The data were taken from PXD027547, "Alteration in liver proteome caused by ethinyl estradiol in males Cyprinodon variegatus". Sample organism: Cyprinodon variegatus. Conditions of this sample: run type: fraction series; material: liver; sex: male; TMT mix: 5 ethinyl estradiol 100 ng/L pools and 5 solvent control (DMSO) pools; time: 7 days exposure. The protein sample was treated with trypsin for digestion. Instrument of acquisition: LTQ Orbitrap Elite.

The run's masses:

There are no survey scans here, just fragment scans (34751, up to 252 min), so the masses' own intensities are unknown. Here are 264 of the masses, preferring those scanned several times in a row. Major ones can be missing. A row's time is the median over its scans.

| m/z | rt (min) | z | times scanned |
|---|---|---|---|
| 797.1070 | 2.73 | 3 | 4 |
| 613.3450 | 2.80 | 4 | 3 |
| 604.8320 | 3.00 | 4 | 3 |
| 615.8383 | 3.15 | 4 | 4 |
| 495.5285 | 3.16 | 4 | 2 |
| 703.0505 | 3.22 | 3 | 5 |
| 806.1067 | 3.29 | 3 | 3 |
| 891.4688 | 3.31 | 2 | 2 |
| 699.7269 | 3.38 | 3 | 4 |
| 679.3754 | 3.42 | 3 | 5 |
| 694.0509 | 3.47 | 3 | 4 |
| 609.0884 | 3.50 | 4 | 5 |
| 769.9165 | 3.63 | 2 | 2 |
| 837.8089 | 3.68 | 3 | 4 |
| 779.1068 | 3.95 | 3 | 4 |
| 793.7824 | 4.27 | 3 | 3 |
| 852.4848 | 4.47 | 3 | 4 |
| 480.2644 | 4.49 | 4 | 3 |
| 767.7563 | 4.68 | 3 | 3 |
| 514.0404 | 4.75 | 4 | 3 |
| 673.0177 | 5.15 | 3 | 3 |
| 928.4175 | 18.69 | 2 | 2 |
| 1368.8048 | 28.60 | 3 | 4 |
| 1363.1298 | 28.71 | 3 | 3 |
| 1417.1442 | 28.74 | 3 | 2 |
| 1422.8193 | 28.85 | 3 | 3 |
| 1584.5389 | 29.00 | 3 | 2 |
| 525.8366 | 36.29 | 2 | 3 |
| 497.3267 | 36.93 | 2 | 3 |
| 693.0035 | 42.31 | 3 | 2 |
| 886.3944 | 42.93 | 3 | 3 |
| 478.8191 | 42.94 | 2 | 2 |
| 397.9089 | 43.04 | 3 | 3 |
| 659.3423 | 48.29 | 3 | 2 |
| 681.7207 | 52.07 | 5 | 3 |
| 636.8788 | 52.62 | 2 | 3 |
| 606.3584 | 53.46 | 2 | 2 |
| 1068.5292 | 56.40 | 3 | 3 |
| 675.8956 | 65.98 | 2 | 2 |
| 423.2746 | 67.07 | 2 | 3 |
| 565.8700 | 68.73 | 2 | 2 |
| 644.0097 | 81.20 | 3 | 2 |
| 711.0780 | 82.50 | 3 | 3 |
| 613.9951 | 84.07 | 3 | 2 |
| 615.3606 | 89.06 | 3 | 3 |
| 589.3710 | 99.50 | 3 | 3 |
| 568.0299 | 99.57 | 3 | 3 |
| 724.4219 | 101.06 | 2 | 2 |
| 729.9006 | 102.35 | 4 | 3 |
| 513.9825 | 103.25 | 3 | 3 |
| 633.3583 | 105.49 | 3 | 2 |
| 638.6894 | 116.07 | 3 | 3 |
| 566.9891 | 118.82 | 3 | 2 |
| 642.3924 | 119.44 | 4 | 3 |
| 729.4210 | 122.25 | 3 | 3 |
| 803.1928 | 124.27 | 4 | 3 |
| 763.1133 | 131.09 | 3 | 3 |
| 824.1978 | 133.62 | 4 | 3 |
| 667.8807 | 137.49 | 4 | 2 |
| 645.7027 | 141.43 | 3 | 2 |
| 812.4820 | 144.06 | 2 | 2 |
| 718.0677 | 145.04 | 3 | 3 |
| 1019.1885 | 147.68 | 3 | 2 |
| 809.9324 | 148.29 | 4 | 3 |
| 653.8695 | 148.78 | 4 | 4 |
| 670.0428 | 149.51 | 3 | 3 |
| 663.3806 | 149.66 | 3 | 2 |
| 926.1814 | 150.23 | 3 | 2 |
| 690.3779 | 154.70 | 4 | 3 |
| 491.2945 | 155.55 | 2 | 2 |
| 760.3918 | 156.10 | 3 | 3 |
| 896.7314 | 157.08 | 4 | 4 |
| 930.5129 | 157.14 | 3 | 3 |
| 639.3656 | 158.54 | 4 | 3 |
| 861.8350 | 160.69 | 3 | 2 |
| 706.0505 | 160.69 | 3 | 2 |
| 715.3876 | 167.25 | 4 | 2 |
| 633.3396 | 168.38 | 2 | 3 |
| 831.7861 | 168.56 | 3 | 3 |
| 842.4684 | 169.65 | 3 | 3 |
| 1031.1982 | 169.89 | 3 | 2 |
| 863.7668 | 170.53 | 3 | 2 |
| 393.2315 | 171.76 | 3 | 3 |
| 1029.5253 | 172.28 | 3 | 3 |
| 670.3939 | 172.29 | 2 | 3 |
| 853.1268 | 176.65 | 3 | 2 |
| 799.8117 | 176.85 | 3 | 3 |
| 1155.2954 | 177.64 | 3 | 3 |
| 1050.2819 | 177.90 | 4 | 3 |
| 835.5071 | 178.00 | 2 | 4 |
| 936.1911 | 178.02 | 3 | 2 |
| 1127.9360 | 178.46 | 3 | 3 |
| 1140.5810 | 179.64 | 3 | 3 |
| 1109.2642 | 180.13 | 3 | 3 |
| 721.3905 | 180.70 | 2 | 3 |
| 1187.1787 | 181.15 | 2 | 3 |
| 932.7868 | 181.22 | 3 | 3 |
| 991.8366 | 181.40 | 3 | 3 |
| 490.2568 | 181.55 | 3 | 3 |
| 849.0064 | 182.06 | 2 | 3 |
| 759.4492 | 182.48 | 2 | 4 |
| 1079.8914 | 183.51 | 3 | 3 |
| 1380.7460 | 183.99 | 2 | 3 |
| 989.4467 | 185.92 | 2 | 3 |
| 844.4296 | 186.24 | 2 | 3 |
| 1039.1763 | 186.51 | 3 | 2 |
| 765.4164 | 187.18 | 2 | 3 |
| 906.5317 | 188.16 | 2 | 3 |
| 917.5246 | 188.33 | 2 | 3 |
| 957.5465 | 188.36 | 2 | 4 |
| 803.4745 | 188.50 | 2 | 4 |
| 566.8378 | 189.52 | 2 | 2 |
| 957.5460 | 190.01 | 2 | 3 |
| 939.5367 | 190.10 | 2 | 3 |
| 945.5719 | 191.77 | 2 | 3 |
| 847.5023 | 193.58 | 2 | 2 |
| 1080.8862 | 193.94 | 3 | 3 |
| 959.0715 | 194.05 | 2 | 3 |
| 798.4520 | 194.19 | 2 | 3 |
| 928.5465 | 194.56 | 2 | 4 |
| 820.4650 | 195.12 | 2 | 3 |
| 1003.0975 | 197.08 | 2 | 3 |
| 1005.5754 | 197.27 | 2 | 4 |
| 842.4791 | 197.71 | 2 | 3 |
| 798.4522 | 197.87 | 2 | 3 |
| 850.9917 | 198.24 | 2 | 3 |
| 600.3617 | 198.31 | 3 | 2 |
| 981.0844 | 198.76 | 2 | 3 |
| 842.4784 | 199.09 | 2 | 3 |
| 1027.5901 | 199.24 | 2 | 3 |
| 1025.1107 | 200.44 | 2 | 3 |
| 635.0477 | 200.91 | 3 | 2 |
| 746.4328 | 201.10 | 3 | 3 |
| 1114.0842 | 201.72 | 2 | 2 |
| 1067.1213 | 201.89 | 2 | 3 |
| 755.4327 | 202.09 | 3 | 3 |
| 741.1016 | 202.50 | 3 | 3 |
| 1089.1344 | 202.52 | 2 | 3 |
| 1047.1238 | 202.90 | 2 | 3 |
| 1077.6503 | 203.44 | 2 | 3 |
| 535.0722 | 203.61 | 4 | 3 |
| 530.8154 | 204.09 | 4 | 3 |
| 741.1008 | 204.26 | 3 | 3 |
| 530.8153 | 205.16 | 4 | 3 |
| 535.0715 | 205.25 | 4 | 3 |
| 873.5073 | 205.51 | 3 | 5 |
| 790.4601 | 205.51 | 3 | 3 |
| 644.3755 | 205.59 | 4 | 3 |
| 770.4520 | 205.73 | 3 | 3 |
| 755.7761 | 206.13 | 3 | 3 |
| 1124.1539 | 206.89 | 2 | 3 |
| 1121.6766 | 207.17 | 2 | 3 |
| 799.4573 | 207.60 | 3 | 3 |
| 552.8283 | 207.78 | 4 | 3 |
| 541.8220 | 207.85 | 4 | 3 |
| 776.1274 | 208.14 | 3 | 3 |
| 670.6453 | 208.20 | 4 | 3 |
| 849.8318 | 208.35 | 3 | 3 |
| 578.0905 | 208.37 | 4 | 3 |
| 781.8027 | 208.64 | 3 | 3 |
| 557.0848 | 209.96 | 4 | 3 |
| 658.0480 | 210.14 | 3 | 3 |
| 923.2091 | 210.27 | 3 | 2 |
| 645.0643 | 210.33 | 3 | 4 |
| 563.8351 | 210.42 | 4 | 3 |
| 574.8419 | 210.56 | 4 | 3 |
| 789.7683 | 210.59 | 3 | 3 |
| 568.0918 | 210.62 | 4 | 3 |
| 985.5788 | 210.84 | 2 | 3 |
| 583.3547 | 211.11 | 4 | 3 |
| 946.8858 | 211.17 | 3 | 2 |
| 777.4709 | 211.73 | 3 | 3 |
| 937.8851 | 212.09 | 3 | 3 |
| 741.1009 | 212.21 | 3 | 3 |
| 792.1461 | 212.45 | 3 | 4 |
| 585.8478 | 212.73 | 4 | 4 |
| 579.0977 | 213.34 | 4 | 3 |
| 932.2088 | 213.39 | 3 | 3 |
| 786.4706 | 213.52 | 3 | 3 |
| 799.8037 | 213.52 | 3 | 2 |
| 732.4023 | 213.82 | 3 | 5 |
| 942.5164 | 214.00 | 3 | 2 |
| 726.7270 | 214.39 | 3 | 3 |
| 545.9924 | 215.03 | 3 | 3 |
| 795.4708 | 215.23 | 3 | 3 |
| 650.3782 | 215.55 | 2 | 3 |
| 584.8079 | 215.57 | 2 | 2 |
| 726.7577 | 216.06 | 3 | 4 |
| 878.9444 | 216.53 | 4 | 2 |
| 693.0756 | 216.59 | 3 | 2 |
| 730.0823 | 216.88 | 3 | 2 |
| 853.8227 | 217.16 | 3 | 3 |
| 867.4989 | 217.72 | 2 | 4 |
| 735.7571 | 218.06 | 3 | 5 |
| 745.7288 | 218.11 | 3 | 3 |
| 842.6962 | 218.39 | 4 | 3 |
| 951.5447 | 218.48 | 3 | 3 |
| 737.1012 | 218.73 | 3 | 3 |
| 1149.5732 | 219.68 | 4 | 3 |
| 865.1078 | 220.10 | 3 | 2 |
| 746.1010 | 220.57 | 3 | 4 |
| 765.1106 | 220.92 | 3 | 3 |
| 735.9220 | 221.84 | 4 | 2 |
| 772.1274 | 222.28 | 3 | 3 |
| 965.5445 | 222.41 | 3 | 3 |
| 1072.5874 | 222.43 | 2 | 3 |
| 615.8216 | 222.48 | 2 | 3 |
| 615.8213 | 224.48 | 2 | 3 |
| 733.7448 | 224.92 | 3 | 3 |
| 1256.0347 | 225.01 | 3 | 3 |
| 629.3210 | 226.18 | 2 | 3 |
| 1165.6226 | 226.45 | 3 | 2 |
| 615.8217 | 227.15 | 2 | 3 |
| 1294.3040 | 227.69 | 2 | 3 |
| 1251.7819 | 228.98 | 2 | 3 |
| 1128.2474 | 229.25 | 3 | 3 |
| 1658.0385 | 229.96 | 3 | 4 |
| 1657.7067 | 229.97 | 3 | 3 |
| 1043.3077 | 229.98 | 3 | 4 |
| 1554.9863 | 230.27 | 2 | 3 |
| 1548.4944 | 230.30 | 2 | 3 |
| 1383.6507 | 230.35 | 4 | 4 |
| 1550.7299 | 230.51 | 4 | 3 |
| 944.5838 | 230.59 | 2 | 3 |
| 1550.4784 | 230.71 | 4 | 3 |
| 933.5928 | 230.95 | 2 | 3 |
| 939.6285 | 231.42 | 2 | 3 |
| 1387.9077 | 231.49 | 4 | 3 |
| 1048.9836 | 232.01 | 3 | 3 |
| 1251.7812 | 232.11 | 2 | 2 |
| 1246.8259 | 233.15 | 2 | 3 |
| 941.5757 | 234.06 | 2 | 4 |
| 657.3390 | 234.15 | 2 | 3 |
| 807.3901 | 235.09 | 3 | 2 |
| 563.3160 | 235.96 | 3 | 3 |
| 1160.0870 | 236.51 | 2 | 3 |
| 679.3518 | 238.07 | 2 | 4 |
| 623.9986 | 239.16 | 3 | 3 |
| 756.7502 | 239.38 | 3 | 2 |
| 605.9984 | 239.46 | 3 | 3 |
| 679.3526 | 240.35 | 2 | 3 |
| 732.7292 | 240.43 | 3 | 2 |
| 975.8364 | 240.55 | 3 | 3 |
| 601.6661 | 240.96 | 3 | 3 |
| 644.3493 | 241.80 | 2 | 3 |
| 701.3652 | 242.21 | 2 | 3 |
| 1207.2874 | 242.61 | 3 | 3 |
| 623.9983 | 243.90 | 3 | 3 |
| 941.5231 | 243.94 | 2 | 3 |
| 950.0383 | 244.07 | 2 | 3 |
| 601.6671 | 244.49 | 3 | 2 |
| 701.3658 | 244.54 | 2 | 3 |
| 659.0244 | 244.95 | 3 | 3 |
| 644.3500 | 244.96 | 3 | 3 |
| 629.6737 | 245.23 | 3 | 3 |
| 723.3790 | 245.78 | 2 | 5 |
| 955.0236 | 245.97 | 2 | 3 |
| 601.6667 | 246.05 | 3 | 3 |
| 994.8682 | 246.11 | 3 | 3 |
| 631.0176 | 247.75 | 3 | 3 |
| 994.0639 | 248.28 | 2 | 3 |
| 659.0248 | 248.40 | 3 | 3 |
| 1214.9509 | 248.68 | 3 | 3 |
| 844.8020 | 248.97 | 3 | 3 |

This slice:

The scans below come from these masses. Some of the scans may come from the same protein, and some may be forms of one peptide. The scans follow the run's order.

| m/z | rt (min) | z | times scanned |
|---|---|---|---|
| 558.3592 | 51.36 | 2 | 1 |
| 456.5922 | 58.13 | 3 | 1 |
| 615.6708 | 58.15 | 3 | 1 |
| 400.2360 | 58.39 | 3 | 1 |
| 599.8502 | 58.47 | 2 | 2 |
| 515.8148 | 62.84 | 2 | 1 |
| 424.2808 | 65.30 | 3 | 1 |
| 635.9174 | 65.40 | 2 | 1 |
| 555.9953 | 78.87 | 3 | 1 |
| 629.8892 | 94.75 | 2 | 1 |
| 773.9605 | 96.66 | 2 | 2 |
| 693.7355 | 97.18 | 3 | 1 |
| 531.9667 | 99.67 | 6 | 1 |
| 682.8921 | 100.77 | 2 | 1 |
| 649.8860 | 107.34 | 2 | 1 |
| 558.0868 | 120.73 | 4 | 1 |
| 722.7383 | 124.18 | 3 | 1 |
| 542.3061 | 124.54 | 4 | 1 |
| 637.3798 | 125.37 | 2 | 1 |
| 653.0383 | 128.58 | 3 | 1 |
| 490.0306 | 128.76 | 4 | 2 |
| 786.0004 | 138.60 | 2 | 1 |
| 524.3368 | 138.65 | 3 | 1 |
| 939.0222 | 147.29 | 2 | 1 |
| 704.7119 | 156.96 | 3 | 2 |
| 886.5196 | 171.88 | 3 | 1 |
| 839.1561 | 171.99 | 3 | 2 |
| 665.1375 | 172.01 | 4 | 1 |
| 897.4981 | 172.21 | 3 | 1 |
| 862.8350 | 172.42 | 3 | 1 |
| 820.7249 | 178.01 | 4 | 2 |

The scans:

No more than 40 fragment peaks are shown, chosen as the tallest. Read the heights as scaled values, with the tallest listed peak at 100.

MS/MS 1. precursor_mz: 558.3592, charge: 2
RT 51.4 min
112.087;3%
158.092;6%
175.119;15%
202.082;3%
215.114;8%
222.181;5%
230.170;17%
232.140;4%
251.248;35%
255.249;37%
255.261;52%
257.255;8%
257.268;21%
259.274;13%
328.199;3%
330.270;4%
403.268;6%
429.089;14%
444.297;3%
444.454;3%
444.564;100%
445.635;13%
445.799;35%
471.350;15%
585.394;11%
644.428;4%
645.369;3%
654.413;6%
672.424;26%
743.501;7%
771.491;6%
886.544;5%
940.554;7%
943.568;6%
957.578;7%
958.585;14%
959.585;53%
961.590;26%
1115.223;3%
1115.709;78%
Fragment matches: 112.087 imm R-17, 158.092 y1-17, 175.119 y1, 215.114 y2-17, 230.170 whole tag, 232.140 y2, 328.199 y3-17, 330.270 a1, 444.297 y4, 471.350 b2, 585.394 b3, 644.428 a4, 645.369 y6, 654.413 b4-18, 672.424 b4, 743.501 a5, 771.491 b5, 1115.709 precursor
Call: K(tmt)LNSVLGR
How sure: 80%
Competing matches: (tmt)-KLNSVLGR, probability 10%
The peaks do not settle the modification site.

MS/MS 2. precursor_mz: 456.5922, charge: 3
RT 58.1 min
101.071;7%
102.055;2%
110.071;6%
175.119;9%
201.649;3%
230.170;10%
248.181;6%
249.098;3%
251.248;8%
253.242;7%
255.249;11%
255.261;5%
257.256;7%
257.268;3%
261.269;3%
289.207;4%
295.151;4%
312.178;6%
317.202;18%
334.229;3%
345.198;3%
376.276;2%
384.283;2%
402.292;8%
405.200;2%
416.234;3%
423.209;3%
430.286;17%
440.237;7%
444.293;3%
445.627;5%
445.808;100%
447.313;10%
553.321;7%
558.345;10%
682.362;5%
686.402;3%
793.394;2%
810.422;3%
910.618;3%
Fragment matches: 101.071 imm Q, 102.055 imm E, 110.071 imm H, 175.119 y1, 230.170 whole tag, 289.207 a1, 295.151 y2-17, 312.178 y2, 317.202 b1, 402.292 a2, 423.209 y3-17, 430.286 b2, 440.237 y3, 553.321 y4, 558.345 b3, 682.362 y5, 686.402 b4, 793.394 y6-17, 810.422 y6
Call: (tmt)-SIQQELQHR
How sure: 99%
Competing matches: none in contention

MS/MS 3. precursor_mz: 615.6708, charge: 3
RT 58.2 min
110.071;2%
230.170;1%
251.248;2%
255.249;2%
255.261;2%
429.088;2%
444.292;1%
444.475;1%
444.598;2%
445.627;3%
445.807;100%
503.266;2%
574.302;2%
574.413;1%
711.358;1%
Fragment matches: 110.071 imm H, 230.170 whole tag, 503.266 b3, 574.302 b4, 574.413 y3, 711.358 b5
Call: (tmt)-ASDAHC(cam)HYVVVK(tmt) with an M+1 precursor
How sure: 85%
Competing matches: none in contention

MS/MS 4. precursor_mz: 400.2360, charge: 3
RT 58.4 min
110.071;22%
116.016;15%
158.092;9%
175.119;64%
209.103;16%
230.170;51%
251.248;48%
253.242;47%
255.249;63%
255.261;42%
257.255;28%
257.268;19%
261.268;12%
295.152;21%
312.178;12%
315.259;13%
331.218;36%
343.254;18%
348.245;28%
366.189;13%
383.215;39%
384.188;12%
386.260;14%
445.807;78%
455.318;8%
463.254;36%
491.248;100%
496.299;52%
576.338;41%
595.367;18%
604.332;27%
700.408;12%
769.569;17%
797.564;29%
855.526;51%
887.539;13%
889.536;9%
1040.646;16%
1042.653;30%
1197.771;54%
Fragment matches: 110.071 imm H, 158.092 y1-17, 175.119 y1, 209.103 internal-AH, 230.170 whole tag, 295.152 y2-17, 312.178 y2, 331.218 b1, 366.189 y3-17, 383.215 y3, 463.254 a2, 491.248 b2, 496.299 y4, 576.338 a3, 595.367 y5, 604.332 b3
Call: (tmt)-TC(cam)IVIAHR
How sure: 99%
Competing matches: none in contention

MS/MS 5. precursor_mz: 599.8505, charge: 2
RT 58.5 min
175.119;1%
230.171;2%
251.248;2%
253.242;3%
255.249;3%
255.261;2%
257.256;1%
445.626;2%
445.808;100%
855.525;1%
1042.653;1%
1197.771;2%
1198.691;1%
Fragment matches: 175.119 y1, 230.171 whole tag, 1198.691 precursor
Call: (tmt)-TC(cam)IVIAHR
How sure: 60%
Competing matches: none in contention

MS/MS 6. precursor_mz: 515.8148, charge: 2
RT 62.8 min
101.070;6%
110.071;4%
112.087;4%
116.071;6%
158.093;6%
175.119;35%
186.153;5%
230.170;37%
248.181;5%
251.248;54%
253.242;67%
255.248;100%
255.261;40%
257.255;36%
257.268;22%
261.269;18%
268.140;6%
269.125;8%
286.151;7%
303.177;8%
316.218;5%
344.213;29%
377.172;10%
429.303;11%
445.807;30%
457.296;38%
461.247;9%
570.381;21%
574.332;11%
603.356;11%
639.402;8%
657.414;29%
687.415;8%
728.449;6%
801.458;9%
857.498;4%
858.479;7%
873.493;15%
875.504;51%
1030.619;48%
Fragment matches: 101.070 imm Q, 112.087 imm R-17, 158.093 y1-17, 175.119 y1, 230.170 whole tag, 286.151 y2-17, 303.177 y2, 316.218 a1, 344.213 b1, 429.303 a2, 457.296 b2, 461.247 y4, 570.381 b3, 574.332 y5, 639.402 b4-18, 657.414 b4, 687.415 y6, 728.449 b5, 1030.619 precursor
Call: (tmt)-NLISAQR
How sure: 99%
Competing matches: none in contention

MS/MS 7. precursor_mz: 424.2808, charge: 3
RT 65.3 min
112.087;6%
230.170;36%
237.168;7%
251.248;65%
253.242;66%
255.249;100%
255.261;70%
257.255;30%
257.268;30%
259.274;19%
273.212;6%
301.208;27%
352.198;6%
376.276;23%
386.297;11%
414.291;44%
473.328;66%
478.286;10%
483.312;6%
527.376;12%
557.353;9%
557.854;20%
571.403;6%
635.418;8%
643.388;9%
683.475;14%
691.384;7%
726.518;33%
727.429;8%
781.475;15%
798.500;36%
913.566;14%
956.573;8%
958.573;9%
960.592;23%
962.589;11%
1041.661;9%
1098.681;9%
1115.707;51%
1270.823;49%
Fragment matches: 112.087 imm R-17, 230.170 whole tag, 237.168 y2^2+, 273.212 a1, 301.208 b1, 376.276 y1, 386.297 a2, 414.291 b2, 473.328 y2, 527.376 b3, 683.475 b4, 727.429 y4-17, 781.475 b5-17, 798.500 b5, 1270.823 precursor
Call: (tmt)-AIIRDPK(tmt)
How sure: 99%
Competing matches: none in contention

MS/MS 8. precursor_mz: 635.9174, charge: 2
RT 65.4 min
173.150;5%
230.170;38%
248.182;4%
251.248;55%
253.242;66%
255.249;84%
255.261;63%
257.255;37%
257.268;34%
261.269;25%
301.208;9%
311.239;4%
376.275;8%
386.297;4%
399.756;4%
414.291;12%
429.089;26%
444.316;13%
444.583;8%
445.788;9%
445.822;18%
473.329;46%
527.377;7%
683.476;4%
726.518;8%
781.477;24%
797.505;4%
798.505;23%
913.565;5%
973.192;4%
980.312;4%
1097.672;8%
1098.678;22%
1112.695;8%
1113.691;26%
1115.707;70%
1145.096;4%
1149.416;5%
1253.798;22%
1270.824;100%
The same neutral mass as scan 7, at another charge and at about the same time. Shared peaks include scan 7's b1, b2, b3, b4, b5, y1 and y2.
Fragment matches: 230.170 whole tag, 301.208 b1, 376.275 y1, 386.297 a2, 399.756 b5^2+, 414.291 b2, 473.329 y2, 527.377 b3, 683.476 b4, 781.477 b5-17, 798.505 b5, 1270.824 precursor
Call: (tmt)-AIIRDPK(tmt)
How sure: 98%
Competing matches: none in contention

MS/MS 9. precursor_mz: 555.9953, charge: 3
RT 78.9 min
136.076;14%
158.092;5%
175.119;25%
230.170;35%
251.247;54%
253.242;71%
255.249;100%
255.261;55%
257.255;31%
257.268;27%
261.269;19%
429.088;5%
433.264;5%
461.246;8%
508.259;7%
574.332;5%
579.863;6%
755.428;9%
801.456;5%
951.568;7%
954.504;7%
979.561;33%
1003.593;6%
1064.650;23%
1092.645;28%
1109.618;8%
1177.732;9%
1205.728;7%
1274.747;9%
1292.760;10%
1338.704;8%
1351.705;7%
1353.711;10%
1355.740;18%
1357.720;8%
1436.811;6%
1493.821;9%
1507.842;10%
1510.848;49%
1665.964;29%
Relative to scan 6, this peptide measures about 635.35 Da heavier. Shared peaks include that scan's y1, y4 and y5. Shifted by that mass: that scan's b1 to 979.561 (b4 here), b2 to 1092.645 (b5 here), b3 to 1205.728 (b6 here), b4 to 1292.760 (b7 here).
Fragment matches: 136.076 imm Y, 158.092 y1-17, 175.119 y1, 230.170 whole tag, 433.264 b3^2+, 461.246 y4, 508.259 b2, 574.332 y5, 579.863 y8^2+, 801.456 y7, 951.568 a4, 979.561 b4, 1064.650 a5, 1092.645 b5, 1177.732 a6, 1205.728 b6, 1274.747 b7-18, 1292.760 b7, 1665.964 precursor
Call: (tmt)-YDK(tmt)NLISAQR
How sure: 99%
Competing matches: none in contention

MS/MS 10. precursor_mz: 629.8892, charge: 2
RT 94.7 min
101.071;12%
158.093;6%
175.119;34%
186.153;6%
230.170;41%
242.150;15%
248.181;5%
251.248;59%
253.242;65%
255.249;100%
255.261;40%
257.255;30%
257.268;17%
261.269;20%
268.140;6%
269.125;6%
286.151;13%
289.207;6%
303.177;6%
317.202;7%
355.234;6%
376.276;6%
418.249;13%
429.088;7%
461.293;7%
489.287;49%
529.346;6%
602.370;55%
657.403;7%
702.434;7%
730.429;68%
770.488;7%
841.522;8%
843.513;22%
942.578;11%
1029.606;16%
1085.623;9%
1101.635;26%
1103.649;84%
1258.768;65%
Fragment matches: 101.071 imm Q, 158.093 y1-17, 175.119 y1, 230.170 whole tag, 286.151 y2-17, 289.207 a1, 303.177 y2, 317.202 b1, 355.234 internal-IQL, 418.249 b2, 461.293 a3, 489.287 b3, 529.346 y4, 602.370 b4, 657.403 y5, 702.434 a5, 730.429 b5, 770.488 y6, 841.522 y7, 843.513 b6, 942.578 y8, 1258.768 precursor
Call: (tmt)-STAIQLIQR
How sure: 99%
Competing matches: none in contention

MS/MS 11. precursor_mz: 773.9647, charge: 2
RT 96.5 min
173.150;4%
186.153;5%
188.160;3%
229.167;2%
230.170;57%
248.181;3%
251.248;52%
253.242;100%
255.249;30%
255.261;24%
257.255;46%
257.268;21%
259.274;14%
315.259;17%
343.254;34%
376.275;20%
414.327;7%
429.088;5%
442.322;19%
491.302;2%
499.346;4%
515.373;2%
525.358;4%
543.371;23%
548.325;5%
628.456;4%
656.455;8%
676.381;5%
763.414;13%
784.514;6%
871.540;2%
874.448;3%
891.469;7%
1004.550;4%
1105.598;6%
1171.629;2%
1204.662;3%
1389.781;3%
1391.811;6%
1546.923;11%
Fragment matches: 230.170 whole tag, 315.259 a1, 343.254 b1, 376.275 y1, 414.327 a2, 442.322 b2, 491.302 y2, 515.373 a3, 525.358 b3-18, 543.371 b3, 548.325 y3, 628.456 a4, 656.455 b4, 676.381 y4, 763.414 y5, 784.514 b5, 871.540 b6, 874.448 y6-17, 891.469 y6, 1004.550 y7, 1105.598 y8, 1204.662 y9, 1546.923 precursor
Call: (tmt)-LVTLQSQGDK(tmt)
How sure: 99%
Competing matches: none in contention

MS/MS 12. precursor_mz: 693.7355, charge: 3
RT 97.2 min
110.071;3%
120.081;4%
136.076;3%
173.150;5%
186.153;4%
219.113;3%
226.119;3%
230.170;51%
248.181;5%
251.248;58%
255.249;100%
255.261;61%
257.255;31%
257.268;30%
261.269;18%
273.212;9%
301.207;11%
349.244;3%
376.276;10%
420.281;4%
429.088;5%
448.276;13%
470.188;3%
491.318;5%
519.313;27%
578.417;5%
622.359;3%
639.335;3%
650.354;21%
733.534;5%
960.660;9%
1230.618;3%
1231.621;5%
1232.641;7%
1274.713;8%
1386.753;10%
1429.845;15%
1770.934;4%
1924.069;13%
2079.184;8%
Fragment matches: 120.081 imm F, 230.170 whole tag, 273.212 a1, 301.207 b1, 376.276 y1, 420.281 a2, 448.276 b2, 470.188 internal-PQED, 491.318 a3, 519.313 b3, 622.359 a4, 650.354 b4, 733.534 y2, 960.660 y4, 1429.845 y8, 2079.184 precursor
Call: (tmt)-AFAMPQEDQVK(tmt)K(tmt)
How sure: 99%
Competing matches: none in contention

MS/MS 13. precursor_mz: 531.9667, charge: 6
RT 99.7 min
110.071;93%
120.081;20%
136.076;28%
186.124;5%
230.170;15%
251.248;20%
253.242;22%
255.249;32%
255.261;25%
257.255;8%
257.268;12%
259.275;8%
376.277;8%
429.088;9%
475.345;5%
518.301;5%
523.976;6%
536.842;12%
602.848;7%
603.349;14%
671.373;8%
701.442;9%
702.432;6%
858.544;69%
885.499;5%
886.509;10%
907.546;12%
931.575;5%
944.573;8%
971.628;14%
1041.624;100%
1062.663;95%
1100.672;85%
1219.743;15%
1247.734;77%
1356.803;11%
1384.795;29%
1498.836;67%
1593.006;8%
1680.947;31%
Fragment matches: 110.071 imm H, 120.081 imm F, 136.076 imm Y, 230.170 whole tag, 376.277 y1, 475.345 y2, 602.848 y8^2+, 671.373 y9^2+, 701.442 y4, 858.544 b4, 944.573 y6, 971.628 b5, 1041.624 y7, 1100.672 b6, 1219.743 a7, 1247.734 b7, 1356.803 a8, 1384.795 b8, 1498.836 b9, 1680.947 b11-18
Call: (tmt)-VK(tmt)GDIEFHNVTFHYPSRPEVK(tmt)
How sure: 99%
Competing matches: none in contention

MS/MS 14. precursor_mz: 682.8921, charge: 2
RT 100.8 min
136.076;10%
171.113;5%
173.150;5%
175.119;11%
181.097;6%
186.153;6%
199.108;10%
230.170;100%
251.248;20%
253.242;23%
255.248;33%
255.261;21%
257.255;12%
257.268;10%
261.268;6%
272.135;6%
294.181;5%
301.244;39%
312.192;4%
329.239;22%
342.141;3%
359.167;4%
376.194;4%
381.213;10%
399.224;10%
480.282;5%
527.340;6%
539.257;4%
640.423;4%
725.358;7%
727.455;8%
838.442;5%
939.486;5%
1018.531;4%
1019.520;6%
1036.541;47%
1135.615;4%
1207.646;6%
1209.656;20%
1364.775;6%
Fragment matches: 136.076 imm Y, 175.119 y1, 230.170 whole tag, 272.135 y2-17, 294.181 internal-PTI-18, 301.244 a1, 312.192 internal-PTI, 329.239 b1, 359.167 y3-17, 376.194 y3, 399.224 internal-PTIS, 527.340 b3, 539.257 y4, 640.423 b4, 725.358 y6, 727.455 b5, 838.442 y7, 939.486 y8, 1018.531 y9-18, 1019.520 y9-17, 1036.541 y9, 1364.775 precursor
Call: (tmt)-VPTISVYSNR
How sure: 99%
Competing matches: none in contention

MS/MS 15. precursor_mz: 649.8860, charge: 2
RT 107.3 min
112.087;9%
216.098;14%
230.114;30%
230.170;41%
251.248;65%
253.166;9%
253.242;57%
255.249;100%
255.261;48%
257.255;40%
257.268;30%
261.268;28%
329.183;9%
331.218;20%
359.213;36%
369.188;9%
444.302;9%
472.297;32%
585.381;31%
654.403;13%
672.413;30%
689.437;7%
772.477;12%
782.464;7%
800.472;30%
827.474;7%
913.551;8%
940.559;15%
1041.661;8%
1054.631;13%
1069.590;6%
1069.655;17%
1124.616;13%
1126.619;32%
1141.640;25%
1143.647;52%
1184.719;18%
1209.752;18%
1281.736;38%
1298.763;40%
Fragment matches: 112.087 imm R-17, 230.114 y2, 230.170 whole tag, 329.183 internal-LSQ, 331.218 a1, 359.213 b1, 369.188 y3-17, 444.302 a2, 472.297 b2, 585.381 b3, 654.403 b4-18, 672.413 b4, 772.477 a5, 782.464 b5-18, 800.472 b5, 827.474 y7, 913.551 b6, 940.559 y8, 1041.661 a7, 1069.655 b7, 1298.763 precursor
Call: (tmt)-ELLSQLRPN
How sure: 99%
Competing matches: none in contention

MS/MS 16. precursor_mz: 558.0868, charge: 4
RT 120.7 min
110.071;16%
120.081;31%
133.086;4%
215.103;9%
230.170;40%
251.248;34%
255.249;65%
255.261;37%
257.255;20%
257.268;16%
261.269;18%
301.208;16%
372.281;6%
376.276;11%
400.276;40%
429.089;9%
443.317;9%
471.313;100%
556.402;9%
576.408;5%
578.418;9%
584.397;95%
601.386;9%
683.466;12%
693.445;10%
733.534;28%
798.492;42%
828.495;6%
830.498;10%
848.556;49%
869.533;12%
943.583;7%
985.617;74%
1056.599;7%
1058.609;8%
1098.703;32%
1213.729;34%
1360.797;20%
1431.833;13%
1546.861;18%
Fragment matches: 110.071 imm H, 120.081 imm F, 215.103 internal-VD, 230.170 whole tag, 301.208 b1, 372.281 a2, 376.276 y1, 400.276 b2, 443.317 a3, 471.313 b3, 556.402 a4, 584.397 b4, 683.466 b5, 733.534 y2, 798.492 b6, 848.556 y3, 869.533 b7, 985.617 y4, 1098.703 y5, 1213.729 y6, 1360.797 y7, 1431.833 y8, 1546.861 y9
Call: (tmt)-AVALVDAFDIHDK(tmt)K(tmt)
How sure: 99%
Competing matches: none in contention

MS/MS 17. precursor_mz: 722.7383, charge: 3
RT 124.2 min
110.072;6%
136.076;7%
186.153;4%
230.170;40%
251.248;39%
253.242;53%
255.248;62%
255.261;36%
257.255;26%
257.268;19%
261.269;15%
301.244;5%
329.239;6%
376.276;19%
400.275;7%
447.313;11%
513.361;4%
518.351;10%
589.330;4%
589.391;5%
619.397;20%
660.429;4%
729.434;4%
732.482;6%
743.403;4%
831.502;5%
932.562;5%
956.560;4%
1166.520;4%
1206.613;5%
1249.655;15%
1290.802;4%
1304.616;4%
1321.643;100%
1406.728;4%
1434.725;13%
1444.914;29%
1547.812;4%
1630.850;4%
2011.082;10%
Fragment matches: 136.076 imm Y, 230.170 whole tag, 376.276 y1, 447.313 y2, 518.351 y3, 589.330 b3-17, 619.397 y4, 732.482 y5, 743.403 b5-17, 1206.613 b9, 1304.616 b10-17, 1321.643 b10, 1406.728 a11, 1434.725 b11, 1547.812 b12, 1630.850 b13-18
Call: (tmt)-YGRPGVSMEDIITAAK(tmt)
How sure: 90%
Competing matches: none in contention

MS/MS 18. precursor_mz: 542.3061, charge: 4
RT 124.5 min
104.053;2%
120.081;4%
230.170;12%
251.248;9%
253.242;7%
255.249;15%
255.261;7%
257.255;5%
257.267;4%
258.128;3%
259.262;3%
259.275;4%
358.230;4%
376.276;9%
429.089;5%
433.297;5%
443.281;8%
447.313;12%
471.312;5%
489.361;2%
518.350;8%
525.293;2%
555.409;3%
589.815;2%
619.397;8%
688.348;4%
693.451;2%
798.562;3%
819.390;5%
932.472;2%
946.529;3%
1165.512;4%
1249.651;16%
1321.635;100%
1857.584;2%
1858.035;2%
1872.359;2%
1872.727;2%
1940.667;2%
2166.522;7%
Same neutral mass as scan 17, in a different charge state and at about the same time. Recurring here: that scan's b10, y1, y2, y3 and y4.
Fragment matches: 104.053 imm M, 230.170 whole tag, 358.230 y5-17^2+, 376.276 y1, 447.313 y2, 518.350 y3, 619.397 y4, 946.529 b7, 1321.635 b10
Call: (tmt)-YGRPGVSMEDIITAAK(tmt)
How sure: 90%
Competing matches: none in contention

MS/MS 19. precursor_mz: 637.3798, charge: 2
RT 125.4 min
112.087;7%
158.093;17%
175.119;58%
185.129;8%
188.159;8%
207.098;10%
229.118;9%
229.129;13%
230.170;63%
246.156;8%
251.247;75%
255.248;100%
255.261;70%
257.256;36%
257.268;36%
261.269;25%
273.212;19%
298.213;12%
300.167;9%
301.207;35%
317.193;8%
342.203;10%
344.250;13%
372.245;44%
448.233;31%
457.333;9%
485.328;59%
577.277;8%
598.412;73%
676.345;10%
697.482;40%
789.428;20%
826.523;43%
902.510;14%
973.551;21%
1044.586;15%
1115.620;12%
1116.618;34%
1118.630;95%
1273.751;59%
Fragment matches: 112.087 imm R-17, 158.093 y1-17, 175.119 y1, 185.129 internal-AI, 229.118 internal-VE, 229.129 y2-17, 230.170 whole tag, 246.156 y2, 273.212 a1, 298.213 internal-AIL, 300.167 y3-17, 301.207 b1, 317.193 y3, 342.203 internal-LVE, 344.250 a2, 372.245 b2, 448.233 y4, 457.333 a3, 485.328 b3, 577.277 y5, 598.412 b4, 676.345 y6, 697.482 b5, 789.428 y7, 826.523 b6, 902.510 y8, 973.551 y9, 1273.751 precursor
Call: (tmt)-AAILVEMAAR
How sure: 99%
Competing matches: none in contention

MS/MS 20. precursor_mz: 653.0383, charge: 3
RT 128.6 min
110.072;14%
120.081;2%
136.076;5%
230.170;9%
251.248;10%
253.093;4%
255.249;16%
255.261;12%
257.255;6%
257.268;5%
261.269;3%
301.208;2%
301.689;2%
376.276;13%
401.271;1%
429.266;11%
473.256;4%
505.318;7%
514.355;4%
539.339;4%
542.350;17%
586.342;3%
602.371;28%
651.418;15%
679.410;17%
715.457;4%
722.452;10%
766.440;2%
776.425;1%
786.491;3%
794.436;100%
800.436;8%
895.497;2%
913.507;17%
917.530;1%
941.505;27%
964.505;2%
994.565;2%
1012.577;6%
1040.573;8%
Fragment matches: 110.072 imm H, 120.081 imm F, 230.170 whole tag, 253.093 internal-HD, 301.208 b1, 301.689 y3^2+, 376.276 y1, 401.271 a2, 429.266 b2, 505.318 y2, 514.355 a3, 542.350 b3, 602.371 y3, 651.418 a4, 679.410 b4, 715.457 y4, 766.440 a5, 776.425 b5-18, 786.491 y5, 794.436 b5, 913.507 a6, 917.530 y6, 941.505 b6, 1012.577 a7, 1040.573 b7
Call: (tmt)-AQLHDFVMALPEK(tmt)
How sure: 99%
Competing matches: none in contention

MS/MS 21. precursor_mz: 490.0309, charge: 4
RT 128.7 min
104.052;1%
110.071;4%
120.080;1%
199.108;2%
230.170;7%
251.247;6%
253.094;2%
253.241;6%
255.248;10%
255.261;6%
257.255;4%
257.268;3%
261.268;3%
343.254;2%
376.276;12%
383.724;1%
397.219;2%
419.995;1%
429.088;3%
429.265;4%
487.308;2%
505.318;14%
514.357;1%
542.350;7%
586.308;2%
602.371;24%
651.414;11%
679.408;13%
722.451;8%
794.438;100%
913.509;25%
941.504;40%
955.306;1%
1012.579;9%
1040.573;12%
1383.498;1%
The same neutral mass as scan 20, at another charge and at about the same time. Recurring here: scan 20's b3, b4, b5, b6, b7, y1, y2 and y3.
Fragment matches: 104.052 imm M, 110.071 imm H, 120.080 imm F, 230.170 whole tag, 253.094 internal-HD, 376.276 y1, 429.265 b2, 487.308 y2-18, 505.318 y2, 514.357 a3, 542.350 b3, 586.308 b8^2+, 602.371 y3, 651.414 a4, 679.408 b4, 794.438 b5, 913.509 a6, 941.504 b6, 1012.579 a7, 1040.573 b7
Call: (tmt)-AQLHDFVMALPEK(tmt)
How sure: 99%
Competing matches: none in contention

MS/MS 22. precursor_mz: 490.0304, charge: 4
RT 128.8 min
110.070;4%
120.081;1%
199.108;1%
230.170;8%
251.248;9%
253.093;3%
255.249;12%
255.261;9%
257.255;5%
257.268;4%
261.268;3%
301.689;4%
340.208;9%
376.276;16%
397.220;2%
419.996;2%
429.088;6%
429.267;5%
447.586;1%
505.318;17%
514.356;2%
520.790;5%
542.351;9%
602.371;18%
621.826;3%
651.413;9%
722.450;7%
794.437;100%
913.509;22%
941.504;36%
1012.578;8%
Same neutral mass as scan 20, in a different charge state and at about the same time. The peaks in common include that scan's b2, b3, b5, b6, y1, y2, y3 and y3^2+.
Fragment matches: 110.070 imm H, 120.081 imm F, 230.170 whole tag, 253.093 internal-HD, 301.689 y3^2+, 340.208 b4^2+, 376.276 y1, 429.267 b2, 505.318 y2, 514.356 a3, 520.790 b7^2+, 542.351 b3, 602.371 y3, 621.826 b9^2+, 794.437 b5, 913.509 a6, 941.504 b6
Call: (tmt)-AQLHDFVMALPEK(tmt)
How sure: 99%
Competing matches: none in contention

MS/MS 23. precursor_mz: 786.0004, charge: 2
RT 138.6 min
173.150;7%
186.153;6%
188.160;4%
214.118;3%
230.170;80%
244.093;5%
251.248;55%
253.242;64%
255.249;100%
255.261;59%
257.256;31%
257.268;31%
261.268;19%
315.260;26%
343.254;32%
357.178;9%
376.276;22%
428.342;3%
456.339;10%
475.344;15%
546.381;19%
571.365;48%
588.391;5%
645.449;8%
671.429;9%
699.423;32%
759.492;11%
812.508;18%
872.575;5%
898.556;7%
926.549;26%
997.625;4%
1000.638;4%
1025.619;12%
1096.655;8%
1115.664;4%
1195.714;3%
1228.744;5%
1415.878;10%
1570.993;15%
Fragment matches: 230.170 whole tag, 315.260 a1, 343.254 b1, 357.178 internal-LDQ, 376.276 y1, 428.342 a2, 456.339 b2, 475.344 y2, 546.381 y3, 571.365 b3, 645.449 y4, 671.429 a4, 699.423 b4, 759.492 y5, 812.508 b5, 872.575 y6, 898.556 a6, 926.549 b6, 997.625 a7, 1000.638 y7, 1025.619 b7, 1096.655 b8, 1115.664 y8, 1195.714 b9, 1228.744 y9, 1570.993 precursor
Call: (tmt)-ILDQLNVAVK(tmt)
How sure: 99%
Competing matches: none in contention

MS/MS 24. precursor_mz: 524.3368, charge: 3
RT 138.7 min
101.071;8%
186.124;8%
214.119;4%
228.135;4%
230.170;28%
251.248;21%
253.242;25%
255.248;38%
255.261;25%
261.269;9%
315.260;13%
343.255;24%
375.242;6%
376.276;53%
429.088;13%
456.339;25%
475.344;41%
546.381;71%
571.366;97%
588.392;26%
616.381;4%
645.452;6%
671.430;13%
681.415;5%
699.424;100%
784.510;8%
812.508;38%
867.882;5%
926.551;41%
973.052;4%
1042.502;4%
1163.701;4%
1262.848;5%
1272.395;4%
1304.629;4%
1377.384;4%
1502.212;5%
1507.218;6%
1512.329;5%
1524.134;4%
Same neutral mass as scan 23, in a different charge state and at about the same time. Recurring here: that scan's b3, b4, b5, b6, y1, y2, y3 and y4.
Fragment matches: 101.071 imm Q, 186.124 internal-NV-28, 214.119 internal-NV, 228.135 internal-LN, 230.170 whole tag, 315.260 a1, 343.255 b1, 376.276 y1, 456.339 b2, 475.344 y2, 546.381 y3, 571.366 b3, 645.452 y4, 671.430 a4, 681.415 b4-18, 699.424 b4, 784.510 a5, 812.508 b5, 926.551 b6
Call: (tmt)-ILDQLNVAVK(tmt)
How sure: 99%
Competing matches: none in contention

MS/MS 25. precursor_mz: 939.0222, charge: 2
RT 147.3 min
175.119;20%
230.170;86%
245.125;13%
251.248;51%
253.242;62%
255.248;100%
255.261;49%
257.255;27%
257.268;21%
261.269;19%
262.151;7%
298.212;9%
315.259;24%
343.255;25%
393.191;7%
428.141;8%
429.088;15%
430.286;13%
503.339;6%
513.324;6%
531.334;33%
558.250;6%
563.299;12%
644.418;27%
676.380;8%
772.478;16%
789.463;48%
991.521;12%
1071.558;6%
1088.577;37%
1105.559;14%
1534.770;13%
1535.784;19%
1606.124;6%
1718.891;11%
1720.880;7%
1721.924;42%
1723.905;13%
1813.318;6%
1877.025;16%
Fragment matches: 175.119 y1, 230.170 whole tag, 245.125 y2-17, 262.151 y2, 298.212 internal-IIA, 315.259 a1, 343.255 b1, 393.191 y3, 430.286 b2, 503.339 a3, 513.324 b3-18, 531.334 b3, 563.299 y5, 644.418 b4, 676.380 y6, 772.478 b5, 789.463 y7, 991.521 y9, 1071.558 b8-17, 1088.577 b8, 1105.559 y10, 1877.025 precursor
Call: (tmt)-LSTIQNSDIIAVMSR
How sure: 99%
Competing matches: none in contention

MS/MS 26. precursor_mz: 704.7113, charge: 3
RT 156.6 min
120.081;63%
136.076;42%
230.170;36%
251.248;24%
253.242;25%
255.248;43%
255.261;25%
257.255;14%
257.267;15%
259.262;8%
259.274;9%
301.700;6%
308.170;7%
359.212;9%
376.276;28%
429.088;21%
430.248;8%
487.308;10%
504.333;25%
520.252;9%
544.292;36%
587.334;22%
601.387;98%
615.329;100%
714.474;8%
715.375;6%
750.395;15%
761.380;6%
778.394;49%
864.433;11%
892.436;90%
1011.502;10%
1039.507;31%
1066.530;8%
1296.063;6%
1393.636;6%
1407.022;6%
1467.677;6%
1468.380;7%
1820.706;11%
Fragment matches: 120.081 imm F, 136.076 imm Y, 230.170 whole tag, 359.212 b1, 376.276 y1, 430.248 b2, 487.308 y2-17, 504.333 y2, 544.292 b3, 587.334 a4, 601.387 y3, 615.329 b4, 714.474 y4, 750.395 a5, 778.394 b5, 892.436 b6, 1039.507 b7
Call: (tmt)-EANAYNFIMDLPQK(tmt)
How sure: 99%
Competing matches: none in contention

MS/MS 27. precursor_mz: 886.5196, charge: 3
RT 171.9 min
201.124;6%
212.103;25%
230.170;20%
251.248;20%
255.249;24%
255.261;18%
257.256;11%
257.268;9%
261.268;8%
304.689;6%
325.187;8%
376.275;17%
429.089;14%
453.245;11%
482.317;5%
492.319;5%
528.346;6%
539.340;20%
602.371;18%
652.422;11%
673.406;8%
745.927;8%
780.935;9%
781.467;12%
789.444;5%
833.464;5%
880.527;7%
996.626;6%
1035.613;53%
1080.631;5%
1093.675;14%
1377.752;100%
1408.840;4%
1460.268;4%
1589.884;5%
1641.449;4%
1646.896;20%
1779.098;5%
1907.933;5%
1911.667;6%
Fragment matches: 201.124 internal-LS, 230.170 whole tag, 304.689 b4-17^2+, 376.275 y1, 528.346 b3, 539.340 y2, 652.422 y3, 745.927 b12^2+, 780.935 b13-17^2+, 781.467 y4, 789.444 b13^2+, 880.527 y5, 1035.613 b8, 1080.631 y7, 1377.752 b11, 1646.896 b14-18
Call: (tmt)-AARPPVVDINDLSSLVEIYK(tmt)
How sure: 99%
Competing matches: none in contention

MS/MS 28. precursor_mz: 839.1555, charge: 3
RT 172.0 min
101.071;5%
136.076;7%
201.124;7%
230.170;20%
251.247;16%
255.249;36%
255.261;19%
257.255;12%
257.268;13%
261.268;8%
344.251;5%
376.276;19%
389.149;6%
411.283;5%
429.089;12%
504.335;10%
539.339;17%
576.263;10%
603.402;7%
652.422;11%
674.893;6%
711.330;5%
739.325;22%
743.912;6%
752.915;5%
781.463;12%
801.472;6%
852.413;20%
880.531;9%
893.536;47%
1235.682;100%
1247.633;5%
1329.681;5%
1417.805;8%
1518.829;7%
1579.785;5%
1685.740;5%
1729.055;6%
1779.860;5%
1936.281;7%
Against scan 27, this peptide measures about 142.09 Da lighter. The peaks in common include that scan's y1, y2, y3, y4 and y5. Shifted by that mass, divided by the ion's charge: that scan's b8 to 893.536 (b6 here), b11 to 1235.682 (b9 here), b12^2+ to 674.893 (b10^2+ here).
Fragment matches: 136.076 imm Y, 201.124 internal-LS, 230.170 whole tag, 376.276 y1, 539.339 y2, 652.422 y3, 674.893 b10^2+, 752.915 b12-18^2+, 781.463 y4, 880.531 y5, 893.536 b6, 1235.682 b9, 1417.805 b11-18
Call: (tmt)-RPPVVDINDLSSLVEIYK(tmt)
How sure: 90%
Competing matches: none in contention

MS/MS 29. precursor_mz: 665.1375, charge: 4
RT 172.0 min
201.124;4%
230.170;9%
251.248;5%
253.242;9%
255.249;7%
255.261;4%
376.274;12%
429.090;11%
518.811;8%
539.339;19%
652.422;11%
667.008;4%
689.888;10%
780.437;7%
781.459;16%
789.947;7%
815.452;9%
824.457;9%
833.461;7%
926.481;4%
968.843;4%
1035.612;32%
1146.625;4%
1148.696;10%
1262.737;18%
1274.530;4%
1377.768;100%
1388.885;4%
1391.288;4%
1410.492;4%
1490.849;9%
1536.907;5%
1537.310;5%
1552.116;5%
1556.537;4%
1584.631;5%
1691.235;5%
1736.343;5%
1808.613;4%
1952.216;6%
The same neutral mass as scan 27, at another charge and at about the same time. Shared peaks include scan 27's b8, b11, y1, y2, y3 and y4.
Fragment matches: 201.124 internal-LS, 230.170 whole tag, 376.274 y1, 539.339 y2, 652.422 y3, 689.888 y10-17^2+, 780.437 b13-18^2+, 781.459 y4, 1035.612 b8, 1148.696 b9, 1262.737 b10, 1377.768 b11, 1490.849 b12
Call: (tmt)-AARPPVVDINDLSSLVEIYK(tmt)
How sure: 90%
Competing matches: none in contention

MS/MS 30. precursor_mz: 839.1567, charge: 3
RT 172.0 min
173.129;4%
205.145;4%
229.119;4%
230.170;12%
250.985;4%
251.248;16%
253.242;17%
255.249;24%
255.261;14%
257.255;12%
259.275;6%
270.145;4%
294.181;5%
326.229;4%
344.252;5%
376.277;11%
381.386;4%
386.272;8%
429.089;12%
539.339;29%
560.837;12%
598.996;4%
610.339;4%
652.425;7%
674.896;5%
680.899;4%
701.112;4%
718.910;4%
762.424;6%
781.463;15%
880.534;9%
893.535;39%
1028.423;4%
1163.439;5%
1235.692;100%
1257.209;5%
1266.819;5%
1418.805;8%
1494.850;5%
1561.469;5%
The same precursor as scan 28 and at about the same time. Shared peaks include that scan's b6, b9, b10^2+, y1, y2, y3, y4 and y5.
Fragment matches: 229.119 internal-DI, 230.170 whole tag, 294.181 internal-PPV, 376.277 y1, 386.272 b1, 539.339 y2, 560.837 b8^2+, 652.425 y3, 674.896 b10^2+, 781.463 y4, 880.534 y5, 893.535 b6, 1235.692 b9
Call: (tmt)-RPPVVDINDLSSLVEIYK(tmt)
How sure: 99%
Competing matches: none in contention

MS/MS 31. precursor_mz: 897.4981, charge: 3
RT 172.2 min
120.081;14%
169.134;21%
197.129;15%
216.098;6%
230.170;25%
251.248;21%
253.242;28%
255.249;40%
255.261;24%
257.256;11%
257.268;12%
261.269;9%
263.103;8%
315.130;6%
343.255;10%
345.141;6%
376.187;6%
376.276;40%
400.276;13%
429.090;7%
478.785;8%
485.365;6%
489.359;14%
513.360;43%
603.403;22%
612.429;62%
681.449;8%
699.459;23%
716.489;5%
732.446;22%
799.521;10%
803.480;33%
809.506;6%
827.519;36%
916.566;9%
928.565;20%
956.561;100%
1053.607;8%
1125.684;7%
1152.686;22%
Fragment matches: 120.081 imm F, 169.134 internal-PV-28, 197.129 internal-PV, 216.098 internal-SQ, 230.170 whole tag, 263.103 internal-FD, 315.130 internal-AEN, 343.255 b1, 345.141 internal-SQE, 376.187 internal-LFD, 376.276 y1, 400.276 b2, 485.365 a3, 489.359 y2, 513.360 b3, 603.403 y3, 612.429 b4, 681.449 b5-18, 699.459 b5, 732.446 y4, 799.521 a6, 803.480 y5, 809.506 b6-18, 827.519 b6, 916.566 y6, 928.565 a7, 956.561 b7, 1053.607 b8, 1152.686 b9
Call: (tmt)-IGIVSQEPVLFDC(cam)SIAENIK(tmt)
How sure: 99%
Competing matches: none in contention

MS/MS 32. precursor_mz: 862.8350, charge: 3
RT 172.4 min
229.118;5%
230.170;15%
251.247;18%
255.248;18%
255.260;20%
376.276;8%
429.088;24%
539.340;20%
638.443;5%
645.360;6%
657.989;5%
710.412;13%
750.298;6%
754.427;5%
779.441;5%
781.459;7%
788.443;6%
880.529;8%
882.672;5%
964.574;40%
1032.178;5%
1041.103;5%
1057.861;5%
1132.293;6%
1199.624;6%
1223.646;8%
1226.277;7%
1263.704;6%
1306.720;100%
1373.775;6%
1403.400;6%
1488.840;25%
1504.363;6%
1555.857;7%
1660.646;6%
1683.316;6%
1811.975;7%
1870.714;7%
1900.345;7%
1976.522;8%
Compared with scan 30, the neutral mass is about 71.03 Da heavier. Shared peaks include that scan's y1, y2, y4 and y5. Moved by the same mass, divided by the ion's charge: scan 30's b6 to 964.574 (b7 here), b9 to 1306.720 (b10 here), b10^2+ to 710.412 (b11^2+ here).
Fragment matches: 229.118 internal-DI, 230.170 whole tag, 376.276 y1, 539.340 y2, 645.360 b10-17^2+, 710.412 b11^2+, 781.459 y4, 788.443 b13-18^2+, 880.529 y5, 964.574 b7, 1306.720 b10, 1488.840 b12-18
Call: (tmt)-ARPPVVDINDLSSLVEIYK(tmt)
How sure: 90%
Competing matches: none in contention

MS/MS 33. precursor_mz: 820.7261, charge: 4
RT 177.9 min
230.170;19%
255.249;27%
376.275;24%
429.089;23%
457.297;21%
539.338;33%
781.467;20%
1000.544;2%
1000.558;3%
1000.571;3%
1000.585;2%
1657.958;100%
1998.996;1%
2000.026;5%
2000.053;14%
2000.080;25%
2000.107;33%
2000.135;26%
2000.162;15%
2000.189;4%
Against scan 27, the neutral mass is about 622.34 Da heavier. The peaks in common include that scan's y1, y2 and y4. Shifted by that mass: that scan's b8 to 1657.958 (b14 here), b11 to 2000.107 (b17 here).
Fragment matches: 230.170 whole tag, 376.275 y1, 457.297 b2, 539.338 y2, 781.467 y4, 1000.558 b17^2+, 1657.958 b14, 2000.107 b17
Call: (tmt)-VQPQAVAARPPVVDINDLSSLVEIYK(tmt)
How sure: 60%
Competing matches: none in contention

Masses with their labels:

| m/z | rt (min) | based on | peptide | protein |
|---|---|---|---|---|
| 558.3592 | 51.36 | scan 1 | K(tmt)LNSVLGR (site uncertain) | Acyl-coenzyme A oxidase (A0A3Q2D1G6) |
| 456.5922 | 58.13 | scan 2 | (tmt)-SIQQELQHR | Acyl-coenzyme A oxidase (A0A3Q2D1G6) |
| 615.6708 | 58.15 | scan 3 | (tmt)-ASDAHC(cam)HYVVVK(tmt) with an M+1 precursor | Acyl-coenzyme A oxidase (A0A3Q2D1G6) |
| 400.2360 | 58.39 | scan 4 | (tmt)-TC(cam)IVIAHR | Bile salt export pump (A0A3Q2CPU0) |
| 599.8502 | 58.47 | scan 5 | (tmt)-TC(cam)IVIAHR (uncertain) | Bile salt export pump (A0A3Q2CPU0), if the peptide is right |
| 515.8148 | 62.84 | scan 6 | (tmt)-NLISAQR | Bile salt export pump (A0A3Q2CPU0) |
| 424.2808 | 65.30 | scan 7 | (tmt)-AIIRDPK(tmt) | Bile salt export pump (A0A3Q2CPU0) |
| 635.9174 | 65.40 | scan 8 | (tmt)-AIIRDPK(tmt) | Bile salt export pump (A0A3Q2CPU0) |
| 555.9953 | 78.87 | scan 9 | (tmt)-YDK(tmt)NLISAQR | Bile salt export pump (A0A3Q2CPU0) |
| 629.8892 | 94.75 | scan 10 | (tmt)-STAIQLIQR | Bile salt export pump (A0A3Q2CPU0) |
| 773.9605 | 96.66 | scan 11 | (tmt)-LVTLQSQGDK(tmt) | Bile salt export pump (A0A3Q2CPU0) |
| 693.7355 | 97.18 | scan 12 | (tmt)-AFAMPQEDQVK(tmt)K(tmt) | a variant or close relative of Bile salt export pump (A0A3Q2CPU0) |
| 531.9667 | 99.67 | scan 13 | (tmt)-VK(tmt)GDIEFHNVTFHYPSRPEVK(tmt) | Bile salt export pump (A0A3Q2CPU0) |
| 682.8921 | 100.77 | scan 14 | (tmt)-VPTISVYSNR | Bile salt export pump (A0A3Q2CPU0) |
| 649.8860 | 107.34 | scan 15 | (tmt)-ELLSQLRPN | Acyl-coenzyme A oxidase (A0A3Q2D1G6) |
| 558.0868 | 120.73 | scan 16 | (tmt)-AVALVDAFDIHDK(tmt)K(tmt) | Acyl-coenzyme A oxidase (A0A3Q2D1G6) |
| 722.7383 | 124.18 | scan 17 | (tmt)-YGRPGVSMEDIITAAK(tmt) | Bile salt export pump (A0A3Q2CPU0) |
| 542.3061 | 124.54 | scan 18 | (tmt)-YGRPGVSMEDIITAAK(tmt) | Bile salt export pump (A0A3Q2CPU0) |
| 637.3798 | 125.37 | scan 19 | (tmt)-AAILVEMAAR | Acyl-coenzyme A oxidase (A0A3Q2D1G6) |
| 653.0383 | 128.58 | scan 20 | (tmt)-AQLHDFVMALPEK(tmt) | Bile salt export pump (A0A3Q2CPU0) |
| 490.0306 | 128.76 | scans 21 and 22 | (tmt)-AQLHDFVMALPEK(tmt) | Bile salt export pump (A0A3Q2CPU0) |
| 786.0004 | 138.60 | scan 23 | (tmt)-ILDQLNVAVK(tmt) | Bile salt export pump (A0A3Q2CPU0) |
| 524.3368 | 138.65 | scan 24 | (tmt)-ILDQLNVAVK(tmt) | Bile salt export pump (A0A3Q2CPU0) |
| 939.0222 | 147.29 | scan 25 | (tmt)-LSTIQNSDIIAVMSR | Bile salt export pump (A0A3Q2CPU0) |
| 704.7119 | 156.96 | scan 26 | (tmt)-EANAYNFIMDLPQK(tmt) | Bile salt export pump (A0A3Q2CPU0) |
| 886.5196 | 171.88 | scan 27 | (tmt)-AARPPVVDINDLSSLVEIYK(tmt) | Acyl-coenzyme A oxidase (A0A3Q2D1G6) |
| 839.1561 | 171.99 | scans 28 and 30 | (tmt)-RPPVVDINDLSSLVEIYK(tmt) | Acyl-coenzyme A oxidase (A0A3Q2D1G6) |
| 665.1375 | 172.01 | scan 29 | (tmt)-AARPPVVDINDLSSLVEIYK(tmt) | Acyl-coenzyme A oxidase (A0A3Q2D1G6) |
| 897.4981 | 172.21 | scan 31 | (tmt)-IGIVSQEPVLFDC(cam)SIAENIK(tmt) | Bile salt export pump (A0A3Q2CPU0) |
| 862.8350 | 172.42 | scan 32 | (tmt)-ARPPVVDINDLSSLVEIYK(tmt) | Acyl-coenzyme A oxidase (A0A3Q2D1G6) |
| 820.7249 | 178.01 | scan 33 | (tmt)-VQPQAVAARPPVVDINDLSSLVEIYK(tmt) (uncertain) | Acyl-coenzyme A oxidase (A0A3Q2D1G6), if the peptide is right |

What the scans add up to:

- Scans 1, 2, 3, 15, 16, 19, 27, 28, 29, 30 and 32: 9 peptides of Acyl-coenzyme A oxidase (A0A3Q2D1G6). These scans cover residues 469-488, 491-509, 526-537 and 594-623 of its 661 residues. Scan 33 may belong here too.
- Scans 4, 6, 7, 8, 9, 10, 11, 12, 13, 14, 17, 18, 20, 21, 22, 23, 24, 25, 26 and 31: 15 peptides of Bile salt export pump (A0A3Q2CPU0) or of its close relatives. Scan 5 may belong here too.